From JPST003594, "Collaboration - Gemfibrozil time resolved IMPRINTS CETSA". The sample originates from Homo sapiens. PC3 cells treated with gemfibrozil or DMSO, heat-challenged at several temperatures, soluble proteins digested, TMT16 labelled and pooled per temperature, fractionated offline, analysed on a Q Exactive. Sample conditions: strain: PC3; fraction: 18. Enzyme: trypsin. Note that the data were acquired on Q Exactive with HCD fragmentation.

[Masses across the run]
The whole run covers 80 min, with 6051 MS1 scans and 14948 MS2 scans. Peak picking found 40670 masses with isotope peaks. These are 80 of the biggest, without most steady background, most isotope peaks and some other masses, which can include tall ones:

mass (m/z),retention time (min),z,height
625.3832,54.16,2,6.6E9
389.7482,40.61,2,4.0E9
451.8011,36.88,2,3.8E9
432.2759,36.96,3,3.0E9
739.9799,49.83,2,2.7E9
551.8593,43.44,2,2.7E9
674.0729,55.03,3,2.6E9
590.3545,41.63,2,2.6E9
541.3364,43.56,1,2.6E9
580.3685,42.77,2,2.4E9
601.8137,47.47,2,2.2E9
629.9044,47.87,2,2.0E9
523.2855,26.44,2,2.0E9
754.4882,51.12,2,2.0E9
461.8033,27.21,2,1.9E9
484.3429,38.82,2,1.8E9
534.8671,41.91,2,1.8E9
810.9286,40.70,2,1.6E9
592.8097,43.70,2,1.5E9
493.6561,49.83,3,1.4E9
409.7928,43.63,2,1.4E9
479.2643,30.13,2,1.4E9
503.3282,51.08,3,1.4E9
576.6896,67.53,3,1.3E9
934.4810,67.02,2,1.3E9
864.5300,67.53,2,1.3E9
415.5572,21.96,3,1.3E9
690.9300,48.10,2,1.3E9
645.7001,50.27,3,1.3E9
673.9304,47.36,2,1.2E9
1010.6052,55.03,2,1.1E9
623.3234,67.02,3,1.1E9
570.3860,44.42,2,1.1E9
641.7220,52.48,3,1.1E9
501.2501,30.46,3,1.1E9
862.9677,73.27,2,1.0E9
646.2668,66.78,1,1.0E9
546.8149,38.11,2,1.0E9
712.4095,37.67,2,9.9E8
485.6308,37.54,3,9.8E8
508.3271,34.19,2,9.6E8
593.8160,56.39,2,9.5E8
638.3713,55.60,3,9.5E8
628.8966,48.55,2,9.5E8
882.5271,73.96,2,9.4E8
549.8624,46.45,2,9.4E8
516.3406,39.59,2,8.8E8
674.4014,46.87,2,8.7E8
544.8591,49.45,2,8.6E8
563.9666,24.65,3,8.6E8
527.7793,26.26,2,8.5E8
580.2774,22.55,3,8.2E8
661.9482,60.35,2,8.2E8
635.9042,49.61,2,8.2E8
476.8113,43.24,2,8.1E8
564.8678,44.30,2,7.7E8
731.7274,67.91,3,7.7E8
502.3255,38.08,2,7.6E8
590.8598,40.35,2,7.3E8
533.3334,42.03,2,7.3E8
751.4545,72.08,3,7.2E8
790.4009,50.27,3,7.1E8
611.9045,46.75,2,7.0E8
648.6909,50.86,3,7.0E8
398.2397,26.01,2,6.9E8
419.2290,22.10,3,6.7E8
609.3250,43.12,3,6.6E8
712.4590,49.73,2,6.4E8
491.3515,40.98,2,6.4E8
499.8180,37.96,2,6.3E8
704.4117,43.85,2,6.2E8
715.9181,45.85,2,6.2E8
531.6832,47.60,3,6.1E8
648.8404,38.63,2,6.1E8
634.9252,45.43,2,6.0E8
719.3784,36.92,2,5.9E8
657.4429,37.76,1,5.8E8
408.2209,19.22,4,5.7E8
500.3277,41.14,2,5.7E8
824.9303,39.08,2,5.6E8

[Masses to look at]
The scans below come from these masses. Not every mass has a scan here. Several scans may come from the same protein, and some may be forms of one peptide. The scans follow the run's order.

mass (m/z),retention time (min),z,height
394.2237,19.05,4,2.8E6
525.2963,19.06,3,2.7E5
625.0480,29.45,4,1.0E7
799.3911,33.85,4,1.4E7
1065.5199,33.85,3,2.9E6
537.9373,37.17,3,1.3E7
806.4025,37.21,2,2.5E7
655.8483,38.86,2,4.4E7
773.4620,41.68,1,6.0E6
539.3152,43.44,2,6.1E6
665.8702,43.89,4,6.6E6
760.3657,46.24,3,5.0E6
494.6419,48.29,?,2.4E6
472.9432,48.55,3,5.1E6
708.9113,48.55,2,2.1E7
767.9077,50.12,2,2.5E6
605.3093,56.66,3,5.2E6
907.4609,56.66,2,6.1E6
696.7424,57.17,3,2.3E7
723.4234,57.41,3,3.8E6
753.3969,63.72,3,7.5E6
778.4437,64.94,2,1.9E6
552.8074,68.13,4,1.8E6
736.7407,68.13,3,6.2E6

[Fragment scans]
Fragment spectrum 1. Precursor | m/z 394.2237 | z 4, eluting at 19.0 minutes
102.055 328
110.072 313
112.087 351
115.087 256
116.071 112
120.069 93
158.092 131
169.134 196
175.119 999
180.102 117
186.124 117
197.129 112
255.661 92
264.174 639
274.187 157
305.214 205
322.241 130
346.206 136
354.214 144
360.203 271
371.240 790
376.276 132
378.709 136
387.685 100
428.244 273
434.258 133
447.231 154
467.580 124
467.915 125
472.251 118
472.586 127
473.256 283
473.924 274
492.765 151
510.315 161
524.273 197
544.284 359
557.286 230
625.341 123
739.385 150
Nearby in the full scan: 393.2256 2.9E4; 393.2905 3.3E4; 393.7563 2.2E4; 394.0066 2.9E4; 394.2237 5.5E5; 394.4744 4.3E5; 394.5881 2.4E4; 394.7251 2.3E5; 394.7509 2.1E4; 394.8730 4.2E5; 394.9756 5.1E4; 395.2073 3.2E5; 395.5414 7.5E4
Identified fragments: 175.12 (y1), 274.19 (y2), 371.24 (y3), 186.12 (y3++), 264.17 (y4++), 378.71 (y6++), 428.24 (y7++), 492.77 (y8++), 557.29 (y9++), 360.20 (b3++), 524.27 (b6++), 158.09 (y1-NH3), 354.21 (y3-NH3), 510.32 (y4-NH3), 255.66 (y4-NH3++), 625.34 (y5-NH3), 739.39 (y6-NH3), 169.13 (int PV-CO), 197.13 (int PV), 102.06 (E immonium), 112.09 (R-NH3 immonium), 305.21 (tag ion)
Ranked matches:
1. [TMTpro]-REEVNDRPVR 0.99

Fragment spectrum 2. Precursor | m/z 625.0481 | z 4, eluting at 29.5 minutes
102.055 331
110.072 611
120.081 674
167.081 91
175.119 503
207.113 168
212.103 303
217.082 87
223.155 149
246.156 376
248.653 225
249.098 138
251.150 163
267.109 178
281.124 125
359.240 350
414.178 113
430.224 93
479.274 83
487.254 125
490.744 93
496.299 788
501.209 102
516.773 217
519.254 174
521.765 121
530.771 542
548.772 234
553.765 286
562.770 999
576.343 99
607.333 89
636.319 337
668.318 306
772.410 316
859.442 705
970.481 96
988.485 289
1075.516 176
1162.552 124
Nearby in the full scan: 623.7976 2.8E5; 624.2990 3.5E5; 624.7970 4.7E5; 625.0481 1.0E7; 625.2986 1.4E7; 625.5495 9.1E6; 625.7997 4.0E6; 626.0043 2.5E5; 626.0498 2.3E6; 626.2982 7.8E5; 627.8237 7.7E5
Identified fragments: 175.12 (y1), 246.16 (y2), 359.24 (y3), 496.30 (y4), 248.65 (y4++), 772.41 (y6), 859.44 (y7), 430.22 (y7++), 988.49 (y8), 1075.52 (y9), 1162.55 (y10), 576.34 (b2), 490.74 (b5++), 519.25 (b6++), 562.77 (b7++), 668.32 (b9++), 479.27 (y4-NH3), 607.33 (y5-H2O), 970.48 (y8-H2O), 553.77 (b7-H2O++), 212.10 (int PN), 217.08 (int SE), 223.16 (int HI-CO), 249.10 (int EH-H2O), 251.15 (int HI), 267.11 (int EH), 414.18 (int FEH), 501.21 (int SFEH), 102.06 (E immonium), 110.07 (H immonium), 120.08 (F immonium)
Ranked matches:
1. [TMTpro]-RDQM[Oxidation]EGSPNSSESFEHIAR 0.99

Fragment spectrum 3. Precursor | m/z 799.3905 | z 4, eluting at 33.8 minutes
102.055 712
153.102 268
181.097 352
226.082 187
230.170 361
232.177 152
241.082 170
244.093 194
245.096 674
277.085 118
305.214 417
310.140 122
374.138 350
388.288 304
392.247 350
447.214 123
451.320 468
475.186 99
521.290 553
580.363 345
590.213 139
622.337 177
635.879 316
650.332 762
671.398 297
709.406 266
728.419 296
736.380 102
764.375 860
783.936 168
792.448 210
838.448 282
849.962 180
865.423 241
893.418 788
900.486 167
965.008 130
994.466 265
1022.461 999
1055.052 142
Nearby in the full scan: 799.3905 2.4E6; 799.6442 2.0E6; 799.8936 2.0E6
Identified fragments: 451.32 (y1), 580.36 (y2), 709.41 (y3), 838.45 (y4), 635.88 (y5++), 671.40 (y6++), 728.42 (y7++), 792.45 (y8++), 849.96 (y9++), 900.49 (y10++), 965.01 (y11++), 392.25 (b1), 521.29 (b2), 650.33 (b3), 764.38 (b4), 893.42 (b5), 1022.46 (b6), 783.94 (y8-NH3++), 622.34 (a3), 736.38 (a4), 865.42 (a5), 994.47 (a6), 226.08 (int EN-H2O), 244.09 (int EN), 245.10 (int PM[Oxidation]), 277.09 (int M[Oxidation]E), 374.14 (int EPM[Oxidation]), 475.19 (int PM[Oxidation]ET), 590.21 (int PM[Oxidation]ETD), 102.06 (E immonium), 305.21 (tag ion)
Ranked matches:
1. [TMTpro]-SEENEEPM[Oxidation]ETDQNAK[TMTpro]EEEK[TMTpro] 0.99

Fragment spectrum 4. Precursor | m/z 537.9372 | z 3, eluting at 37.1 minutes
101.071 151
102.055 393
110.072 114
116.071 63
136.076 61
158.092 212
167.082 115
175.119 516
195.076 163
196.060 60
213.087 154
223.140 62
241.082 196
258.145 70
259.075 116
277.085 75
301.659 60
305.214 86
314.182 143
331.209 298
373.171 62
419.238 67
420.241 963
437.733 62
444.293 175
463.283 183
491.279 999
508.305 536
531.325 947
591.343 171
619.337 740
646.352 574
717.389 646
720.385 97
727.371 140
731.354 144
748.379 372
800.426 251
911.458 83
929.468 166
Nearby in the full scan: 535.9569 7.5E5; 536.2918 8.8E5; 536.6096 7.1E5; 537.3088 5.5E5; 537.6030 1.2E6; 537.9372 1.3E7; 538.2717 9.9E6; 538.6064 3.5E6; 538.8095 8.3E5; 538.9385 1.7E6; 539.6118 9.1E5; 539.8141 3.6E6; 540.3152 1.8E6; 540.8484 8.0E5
Identified fragments: 175.12 (y1), 331.21 (y3), 444.29 (y4), 531.33 (y5), 646.35 (y6), 717.39 (y7), 420.24 (b1), 491.28 (b2), 619.34 (b3), 748.38 (b4), 158.09 (y1-NH3), 314.18 (y3-NH3), 800.43 (y8-CH4SO), 929.47 (y9-CH4SO), 731.35 (b4-NH3), 463.28 (a2), 591.34 (a3), 720.39 (a4), 258.15 (int SLG), 259.08 (int EM[Oxidation]-H2O), 277.09 (int EM[Oxidation]), 373.17 (int DSLG), 101.07 (Q immonium), 102.06 (E immonium), 305.21 (tag ion)
Ranked matches:
1. [TMTpro]-DAQEM[Oxidation]ADSLGVR 0.99

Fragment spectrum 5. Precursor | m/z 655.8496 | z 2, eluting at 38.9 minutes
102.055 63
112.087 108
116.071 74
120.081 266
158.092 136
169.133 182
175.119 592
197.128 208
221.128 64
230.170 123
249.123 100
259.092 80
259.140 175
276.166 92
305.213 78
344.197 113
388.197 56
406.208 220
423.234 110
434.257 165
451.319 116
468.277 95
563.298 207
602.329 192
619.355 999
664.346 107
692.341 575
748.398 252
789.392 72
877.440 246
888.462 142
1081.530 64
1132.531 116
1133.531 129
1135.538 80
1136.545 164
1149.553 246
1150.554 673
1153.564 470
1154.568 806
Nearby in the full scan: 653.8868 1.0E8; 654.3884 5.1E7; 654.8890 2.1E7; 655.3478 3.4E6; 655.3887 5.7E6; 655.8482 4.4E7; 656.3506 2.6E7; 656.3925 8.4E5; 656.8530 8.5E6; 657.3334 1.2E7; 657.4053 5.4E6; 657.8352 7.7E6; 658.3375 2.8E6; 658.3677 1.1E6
Identified fragments: 175.12 (y1), 276.17 (y2), 423.23 (y3), 619.36 (y5), 748.40 (y6), 877.44 (y7), 434.26 (b1), 563.30 (b2), 692.34 (b3), 789.39 (b4), 888.46 (b5), 158.09 (y1-NH3), 259.14 (y2-NH3), 406.21 (y3-NH3), 602.33 (y5-NH3), 664.35 (a3), 169.13 (int PV-CO), 197.13 (int PV), 221.13 (int FT-CO), 249.12 (int FT), 259.09 (int EE), 344.20 (int PVF), 102.06 (E immonium), 112.09 (R-NH3 immonium), 120.08 (F immonium), 305.21 (tag ion)
Ranked matches:
1. [TMTpro]-EEEPVFTR 0.99

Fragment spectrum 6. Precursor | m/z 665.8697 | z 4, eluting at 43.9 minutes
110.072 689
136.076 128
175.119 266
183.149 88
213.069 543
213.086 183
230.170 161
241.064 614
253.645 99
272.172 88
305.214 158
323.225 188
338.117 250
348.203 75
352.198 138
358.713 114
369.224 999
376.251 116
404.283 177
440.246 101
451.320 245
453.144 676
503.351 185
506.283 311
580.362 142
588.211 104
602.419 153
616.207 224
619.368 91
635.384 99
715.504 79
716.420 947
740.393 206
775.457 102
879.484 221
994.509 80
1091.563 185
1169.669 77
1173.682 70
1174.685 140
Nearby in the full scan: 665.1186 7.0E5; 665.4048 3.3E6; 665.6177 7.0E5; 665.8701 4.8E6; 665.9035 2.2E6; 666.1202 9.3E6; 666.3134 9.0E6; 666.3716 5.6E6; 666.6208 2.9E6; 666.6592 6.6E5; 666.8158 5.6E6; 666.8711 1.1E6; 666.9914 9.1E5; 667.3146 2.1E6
Identified fragments: nothing assigned
Ranked matches: unknown

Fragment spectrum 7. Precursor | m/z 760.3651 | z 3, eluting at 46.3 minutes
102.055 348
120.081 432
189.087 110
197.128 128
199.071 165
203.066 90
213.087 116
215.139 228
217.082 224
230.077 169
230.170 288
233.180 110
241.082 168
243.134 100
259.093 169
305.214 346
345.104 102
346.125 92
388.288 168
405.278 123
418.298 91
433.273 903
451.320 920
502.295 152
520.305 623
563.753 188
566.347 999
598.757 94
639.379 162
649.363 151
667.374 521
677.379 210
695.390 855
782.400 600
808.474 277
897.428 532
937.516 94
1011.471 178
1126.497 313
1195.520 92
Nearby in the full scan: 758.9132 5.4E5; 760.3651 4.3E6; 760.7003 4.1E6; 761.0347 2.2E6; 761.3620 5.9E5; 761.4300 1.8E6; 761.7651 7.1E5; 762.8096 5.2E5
Identified fragments: 451.32 (y1), 566.35 (y2), 695.39 (y3), 808.47 (y4), 937.52 (y5), 433.27 (b1), 520.31 (b2), 667.37 (b3), 782.40 (b4), 897.43 (b5), 1011.47 (b6), 1126.50 (b7), 677.38 (y3-H2O), 502.30 (b2-H2O), 649.36 (b3-H2O), 1195.52 (b8-H2O), 405.28 (a1), 639.38 (a3), 189.09 (int SE-CO), 199.07 (int SE-H2O), 203.07 (int DS), 215.14 (int EL-CO), 217.08 (int SE), 230.08 (int DN), 241.08 (int EE-H2O), 243.13 (int EL), 259.09 (int EE), 345.10 (int DDN), 346.13 (int SEE), 102.06 (E immonium), 120.08 (F immonium), 305.21 (tag ion)
Ranked matches:
1. [TMTpro]-QSFDDNDSEELEDK[TMTpro] 0.99

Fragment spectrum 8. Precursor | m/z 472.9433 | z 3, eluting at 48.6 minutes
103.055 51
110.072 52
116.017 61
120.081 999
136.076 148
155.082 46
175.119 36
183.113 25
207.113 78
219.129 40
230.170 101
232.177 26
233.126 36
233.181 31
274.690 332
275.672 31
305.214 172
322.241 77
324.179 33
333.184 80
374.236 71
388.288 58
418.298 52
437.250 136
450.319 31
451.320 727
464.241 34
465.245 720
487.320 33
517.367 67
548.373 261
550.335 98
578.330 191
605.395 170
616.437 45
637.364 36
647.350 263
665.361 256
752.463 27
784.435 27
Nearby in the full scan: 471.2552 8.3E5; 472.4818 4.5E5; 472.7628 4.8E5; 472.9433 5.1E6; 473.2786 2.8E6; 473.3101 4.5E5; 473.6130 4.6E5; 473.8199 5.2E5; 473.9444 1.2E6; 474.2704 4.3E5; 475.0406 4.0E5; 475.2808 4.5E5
Identified fragments: 451.32 (y1), 548.37 (y2), 274.69 (y2++), 605.40 (y3), 752.46 (y4), 465.25 (b1), 578.33 (b2), 665.36 (b3), 647.35 (b3-H2O), 437.25 (a1), 550.34 (a2), 637.36 (a3), 155.08 (int GP), 120.08 (F immonium), 305.21 (tag ion)
Ranked matches:
1. [TMTpro]-C[Carbamidomethyl]ISFGPK[TMTpro] 0.99

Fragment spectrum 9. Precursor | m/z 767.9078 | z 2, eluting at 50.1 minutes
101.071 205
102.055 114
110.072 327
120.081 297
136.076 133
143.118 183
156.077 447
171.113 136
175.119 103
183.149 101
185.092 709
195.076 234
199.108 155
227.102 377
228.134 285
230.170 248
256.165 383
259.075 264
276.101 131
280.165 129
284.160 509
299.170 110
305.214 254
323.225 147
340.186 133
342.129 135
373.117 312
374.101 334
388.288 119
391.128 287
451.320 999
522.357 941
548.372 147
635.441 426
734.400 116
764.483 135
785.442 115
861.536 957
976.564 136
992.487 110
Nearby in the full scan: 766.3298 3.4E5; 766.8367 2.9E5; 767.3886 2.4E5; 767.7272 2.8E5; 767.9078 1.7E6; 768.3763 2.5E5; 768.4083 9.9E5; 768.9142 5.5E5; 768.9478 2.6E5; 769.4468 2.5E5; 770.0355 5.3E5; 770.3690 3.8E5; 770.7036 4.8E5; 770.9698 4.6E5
Identified fragments: 451.32 (y1), 522.36 (y2), 635.44 (y3), 764.48 (y4), 861.54 (y5), 976.56 (y6), 185.09 (b2), 284.16 (b3), 256.17 (a3), 143.12 (int AV-CO), 171.11 (int AV), 199.11 (int PE-CO), 227.10 (int PE), 228.13 (int VQ), 276.10 (int QM[Oxidation]), 299.17 (int AVQ), 340.19 (int PEL), 342.13 (int DPE), 391.13 (int QM[Oxidation]D), 101.07 (Q immonium), 102.06 (E immonium), 305.21 (tag ion)
Ranked matches:
1. [Acetyl]-AAVQM[Oxidation]DPELAK[TMTpro] 0.99

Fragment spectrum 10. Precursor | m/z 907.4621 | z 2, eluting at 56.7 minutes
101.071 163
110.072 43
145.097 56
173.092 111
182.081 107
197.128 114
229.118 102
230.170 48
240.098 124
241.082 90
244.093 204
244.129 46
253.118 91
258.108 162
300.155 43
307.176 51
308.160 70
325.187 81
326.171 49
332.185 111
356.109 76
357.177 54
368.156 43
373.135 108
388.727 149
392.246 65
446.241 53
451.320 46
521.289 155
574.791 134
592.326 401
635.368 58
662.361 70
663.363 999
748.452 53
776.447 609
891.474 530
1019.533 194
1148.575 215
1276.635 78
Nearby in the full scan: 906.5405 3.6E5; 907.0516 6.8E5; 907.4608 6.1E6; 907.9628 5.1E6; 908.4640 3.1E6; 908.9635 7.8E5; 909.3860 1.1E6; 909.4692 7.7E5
Identified fragments: 182.08 (y1), 253.12 (y2), 392.25 (b1), 521.29 (b2), 592.33 (b3), 663.36 (b4), 776.45 (b5), 891.47 (b6), 1019.53 (b7), 1148.58 (b8), 1276.64 (b9), 635.37 (a4), 748.45 (a5), 145.10 (int TA-CO), 173.09 (int TA), 229.12 (int LD), 240.10 (int QE-H2O), 244.09 (int DQ), 244.13 (int TAA), 258.11 (int QE), 300.16 (int ALD), 357.18 (int LDQ), 373.14 (int DQE), 101.07 (Q immonium)
Ranked matches:
1. [TMTpro]-SEAALDQEQITAAY 0.99

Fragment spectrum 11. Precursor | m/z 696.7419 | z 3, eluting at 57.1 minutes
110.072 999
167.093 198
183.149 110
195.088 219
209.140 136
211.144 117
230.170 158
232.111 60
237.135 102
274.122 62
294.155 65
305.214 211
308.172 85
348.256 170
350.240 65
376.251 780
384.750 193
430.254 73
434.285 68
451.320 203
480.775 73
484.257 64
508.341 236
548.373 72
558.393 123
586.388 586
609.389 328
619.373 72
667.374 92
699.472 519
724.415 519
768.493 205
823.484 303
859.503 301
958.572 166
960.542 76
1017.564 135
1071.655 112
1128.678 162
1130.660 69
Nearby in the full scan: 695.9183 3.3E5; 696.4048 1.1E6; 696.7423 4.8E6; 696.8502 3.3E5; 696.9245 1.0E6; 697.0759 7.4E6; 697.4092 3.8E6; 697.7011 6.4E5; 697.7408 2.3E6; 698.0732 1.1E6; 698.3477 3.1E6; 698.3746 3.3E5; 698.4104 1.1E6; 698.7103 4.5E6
Identified fragments: 451.32 (y1), 508.34 (y2), 609.39 (y3), 724.42 (y4), 823.48 (y5), 960.54 (y6), 480.78 (y6++), 1017.56 (y7), 376.25 (b1), 586.39 (b3), 699.47 (b4), 859.50 (b5), 958.57 (b6), 1071.66 (b7), 1128.68 (b8), 348.26 (a1), 558.39 (a3), 167.09 (int GH-CO), 183.15 (int PI-CO), 195.09 (int GH), 209.14 (int HV-CO), 211.14 (int PI), 237.14 (int HV), 274.12 (int IC[Carbamidomethyl]), 294.16 (int GHV), 308.17 (int LGH), 484.26 (int PIIC[Carbamidomethyl]), 110.07 (H immonium), 305.21 (tag ion)
Ranked matches:
1. [TMTpro]-APIIC[Carbamidomethyl]VLGHVDTGK[TMTpro] 0.99

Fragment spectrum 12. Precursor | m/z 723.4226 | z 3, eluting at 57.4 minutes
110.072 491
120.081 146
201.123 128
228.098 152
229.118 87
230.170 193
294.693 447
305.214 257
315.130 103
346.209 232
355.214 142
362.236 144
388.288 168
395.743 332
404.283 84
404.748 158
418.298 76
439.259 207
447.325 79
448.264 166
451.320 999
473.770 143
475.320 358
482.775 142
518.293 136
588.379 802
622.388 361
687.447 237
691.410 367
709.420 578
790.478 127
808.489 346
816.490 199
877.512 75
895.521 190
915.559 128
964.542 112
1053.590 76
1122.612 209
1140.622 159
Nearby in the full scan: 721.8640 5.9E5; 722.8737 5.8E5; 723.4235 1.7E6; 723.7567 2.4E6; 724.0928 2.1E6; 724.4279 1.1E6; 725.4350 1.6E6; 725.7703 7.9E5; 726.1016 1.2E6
Identified fragments: 451.32 (y1), 588.38 (y2), 294.69 (y2++), 687.45 (y3), 816.49 (y4), 915.56 (y5), 362.24 (b1), 475.32 (b2), 622.39 (b3), 709.42 (b4), 808.49 (b5), 895.52 (b6), 1053.59 (b8), 1140.62 (b9), 691.41 (b4-H2O), 790.48 (b5-H2O), 877.51 (b6-H2O), 964.54 (b7-H2O), 1122.61 (b9-H2O), 447.33 (a2), 201.12 (int SL), 229.12 (int VE), 110.07 (H immonium), 120.08 (F immonium), 305.21 (tag ion)
Ranked matches:
1. [TMTpro]-GIFSVSSASLVEVHK[TMTpro] 0.99

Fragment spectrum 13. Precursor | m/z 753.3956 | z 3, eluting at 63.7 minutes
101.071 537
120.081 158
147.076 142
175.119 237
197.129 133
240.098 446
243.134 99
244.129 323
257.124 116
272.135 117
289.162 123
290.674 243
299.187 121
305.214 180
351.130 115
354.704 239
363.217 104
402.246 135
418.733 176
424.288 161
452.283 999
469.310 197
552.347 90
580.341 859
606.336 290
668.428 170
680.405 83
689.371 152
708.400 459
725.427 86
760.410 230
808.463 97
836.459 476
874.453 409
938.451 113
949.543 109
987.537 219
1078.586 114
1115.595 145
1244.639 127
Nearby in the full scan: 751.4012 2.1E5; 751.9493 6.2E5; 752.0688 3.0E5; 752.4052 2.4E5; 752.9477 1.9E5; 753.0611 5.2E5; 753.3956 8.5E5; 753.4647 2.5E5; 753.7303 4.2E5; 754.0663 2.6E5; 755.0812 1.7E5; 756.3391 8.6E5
Identified fragments: 175.12 (y1), 289.16 (y2), 402.25 (y3), 606.34 (y5), 938.45 (y8), 452.28 (b1), 580.34 (b2), 708.40 (b3), 836.46 (b4), 949.54 (b5), 1078.59 (b6), 272.14 (y2-NH3), 689.37 (y6-CH4SO), 760.41 (y7-CH4SO), 874.45 (y8-CH4SO), 987.54 (y9-CH4SO), 1115.60 (y10-CH4SO), 1244.64 (y11-CH4SO), 424.29 (a1), 552.35 (a2), 680.41 (a3), 808.46 (a4), 243.13 (int LE), 257.12 (int QQ), 101.07 (Q immonium), 120.08 (F immonium), 305.21 (tag ion)
Ranked matches:
1. [TMTpro]-FQQQLEQLNAM[Oxidation]GFLNR as its M+1 isotope 0.85
2. something unlisted 0.15

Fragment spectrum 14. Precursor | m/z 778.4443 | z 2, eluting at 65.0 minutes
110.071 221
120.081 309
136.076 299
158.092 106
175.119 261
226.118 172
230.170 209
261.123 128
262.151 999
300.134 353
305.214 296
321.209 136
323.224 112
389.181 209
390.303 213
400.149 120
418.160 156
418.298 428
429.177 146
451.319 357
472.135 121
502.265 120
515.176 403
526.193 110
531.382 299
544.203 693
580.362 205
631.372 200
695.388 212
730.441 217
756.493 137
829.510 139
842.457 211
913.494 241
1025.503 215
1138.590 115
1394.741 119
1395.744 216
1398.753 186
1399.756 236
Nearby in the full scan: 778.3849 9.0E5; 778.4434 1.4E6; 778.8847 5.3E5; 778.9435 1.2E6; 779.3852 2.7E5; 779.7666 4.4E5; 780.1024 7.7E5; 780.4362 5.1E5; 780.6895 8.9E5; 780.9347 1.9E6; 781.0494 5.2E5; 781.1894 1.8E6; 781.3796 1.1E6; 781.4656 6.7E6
Identified fragments: 175.12 (y1), 262.15 (y2), 1025.50 (y8), 1138.59 (y9), 418.30 (b1), 531.38 (b2), 756.49 (b4), 158.09 (y1-NH3), 390.30 (a1), 389.18 (int PQY), 502.27 (int LPQY), 120.08 (F immonium), 136.08 (Y immonium), 305.21 (tag ion)
Ranked matches:
1. [TMTpro]-ILPQYIFN[Deamidated]SR 0.98

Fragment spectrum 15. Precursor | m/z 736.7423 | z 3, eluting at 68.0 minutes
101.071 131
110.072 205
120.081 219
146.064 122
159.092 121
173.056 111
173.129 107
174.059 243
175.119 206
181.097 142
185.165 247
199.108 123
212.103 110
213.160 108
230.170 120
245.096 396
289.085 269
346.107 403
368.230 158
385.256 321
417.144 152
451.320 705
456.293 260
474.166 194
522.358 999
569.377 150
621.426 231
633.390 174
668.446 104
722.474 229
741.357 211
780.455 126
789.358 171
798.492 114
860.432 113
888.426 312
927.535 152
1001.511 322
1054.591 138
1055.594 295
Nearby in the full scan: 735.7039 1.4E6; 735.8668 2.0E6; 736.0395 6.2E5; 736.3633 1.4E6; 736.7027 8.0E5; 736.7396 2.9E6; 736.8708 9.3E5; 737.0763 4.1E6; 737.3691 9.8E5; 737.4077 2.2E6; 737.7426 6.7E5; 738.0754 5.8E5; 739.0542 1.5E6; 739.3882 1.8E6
Identified fragments: 451.32 (y1), 522.36 (y2), 621.43 (y3), 722.47 (y4), 213.16 (b2), 741.36 (b6), 888.43 (b7), 1001.51 (b8), 185.17 (a2), 860.43 (a7), 245.10 (int PM[Oxidation]), 101.07 (Q immonium), 110.07 (H immonium), 120.08 (F immonium)
Ranked matches:
1. VLDFEHFLPM[Oxidation]LQTVAK[TMTpro] 0.98

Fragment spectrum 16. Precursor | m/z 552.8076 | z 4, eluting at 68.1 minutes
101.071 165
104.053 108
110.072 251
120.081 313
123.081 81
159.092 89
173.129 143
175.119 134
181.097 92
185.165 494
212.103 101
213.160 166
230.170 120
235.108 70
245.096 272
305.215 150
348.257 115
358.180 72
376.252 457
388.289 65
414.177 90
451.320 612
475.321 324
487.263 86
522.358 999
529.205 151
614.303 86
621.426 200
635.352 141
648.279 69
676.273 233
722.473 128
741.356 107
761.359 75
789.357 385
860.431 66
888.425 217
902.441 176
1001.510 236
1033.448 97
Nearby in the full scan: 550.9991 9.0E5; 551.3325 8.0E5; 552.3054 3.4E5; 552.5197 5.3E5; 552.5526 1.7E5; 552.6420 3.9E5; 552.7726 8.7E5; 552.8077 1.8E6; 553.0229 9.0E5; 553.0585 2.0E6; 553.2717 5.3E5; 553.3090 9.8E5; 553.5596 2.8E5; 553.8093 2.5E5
The same neutral mass as scan 15, in a different charge state and at about the same time. The peaks in common include scan 15's b2, b6, b7, b8, y1, y2, y3 and y4.
Identified fragments: 451.32 (y1), 522.36 (y2), 621.43 (y3), 722.47 (y4), 213.16 (b2), 741.36 (b6), 888.43 (b7), 1001.51 (b8), 614.30 (b10-H2O++), 185.17 (a2), 860.43 (a7), 245.10 (int PM[Oxidation]), 358.18 (int LPM[Oxidation]), 414.18 (int FEH), 529.21 (int DFEH), 101.07 (Q immonium), 104.05 (M immonium), 110.07 (H immonium), 120.08 (F immonium), 305.22 (tag ion)
Ranked matches:
1. VLDFEHFLPM[Oxidation]LQTVAK[TMTpro] 0.98

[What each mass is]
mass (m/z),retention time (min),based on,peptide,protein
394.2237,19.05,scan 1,[TMTpro]-REEVNDRPVR,PRRC2C
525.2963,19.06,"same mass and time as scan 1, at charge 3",[TMTpro]-REEVNDRPVR,PRRC2C
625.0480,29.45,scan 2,[TMTpro]-RDQM[Oxidation]EGSPNSSESFEHIAR,PRRC2C
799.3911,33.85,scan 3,[TMTpro]-SEENEEPM[Oxidation]ETDQNAK[TMTpro]EEEK[TMTpro],HSPA4
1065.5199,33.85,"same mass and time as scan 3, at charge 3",[TMTpro]-SEENEEPM[Oxidation]ETDQNAK[TMTpro]EEEK[TMTpro],HSPA4
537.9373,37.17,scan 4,[TMTpro]-DAQEM[Oxidation]ADSLGVR,EIF5B
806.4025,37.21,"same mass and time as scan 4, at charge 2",[TMTpro]-DAQEM[Oxidation]ADSLGVR,EIF5B
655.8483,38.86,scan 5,[TMTpro]-EEEPVFTR,PRRC2C
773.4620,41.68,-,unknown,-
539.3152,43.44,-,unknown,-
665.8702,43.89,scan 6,unknown,-
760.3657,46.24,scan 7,[TMTpro]-QSFDDNDSEELEDK[TMTpro],EIF5B
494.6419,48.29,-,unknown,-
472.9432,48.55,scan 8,[TMTpro]-C[Carbamidomethyl]ISFGPK[TMTpro],HSPA4
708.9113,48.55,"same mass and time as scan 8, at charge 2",[TMTpro]-C[Carbamidomethyl]ISFGPK[TMTpro],HSPA4
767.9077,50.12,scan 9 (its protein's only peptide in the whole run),[Acetyl]-AAVQM[Oxidation]DPELAK[TMTpro],AAR2 (rests on one peptide)
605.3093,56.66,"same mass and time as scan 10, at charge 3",[TMTpro]-SEAALDQEQITAAY,PRRC2C
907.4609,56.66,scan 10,[TMTpro]-SEAALDQEQITAAY,PRRC2C
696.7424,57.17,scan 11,[TMTpro]-APIIC[Carbamidomethyl]VLGHVDTGK[TMTpro],EIF5B
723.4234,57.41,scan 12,[TMTpro]-GIFSVSSASLVEVHK[TMTpro],HSPA4
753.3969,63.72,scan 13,[TMTpro]-FQQQLEQLNAM[Oxidation]GFLNR as its M+1 isotope,-
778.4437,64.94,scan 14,[TMTpro]-ILPQYIFN[Deamidated]SR,EIF5B
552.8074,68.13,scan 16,VLDFEHFLPM[Oxidation]LQTVAK[TMTpro],MYL6
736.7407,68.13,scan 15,VLDFEHFLPM[Oxidation]LQTVAK[TMTpro],MYL6

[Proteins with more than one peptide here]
- Scans 1, 2, 5 and 10: 4 peptides of Protein PRRC2C (PRRC2C, Q9Y520). These scans cover residues 623-630, 773-791, 834-847 and 1002-1011 of its 2896 residues.
- Scans 3, 8 and 12: 3 peptides of Heat shock 70 kDa protein 4 (HSPA4, P34932). These scans cover residues 38-44 and 488-521 of its 840 residues.
- Scans 4, 7, 11 and 14: 4 peptides of Eukaryotic translation initiation factor 5B (EIF5B, O60841). These scans cover residues 106-119, 631-644, 1044-1055 and 1096-1105 of its 1220 residues.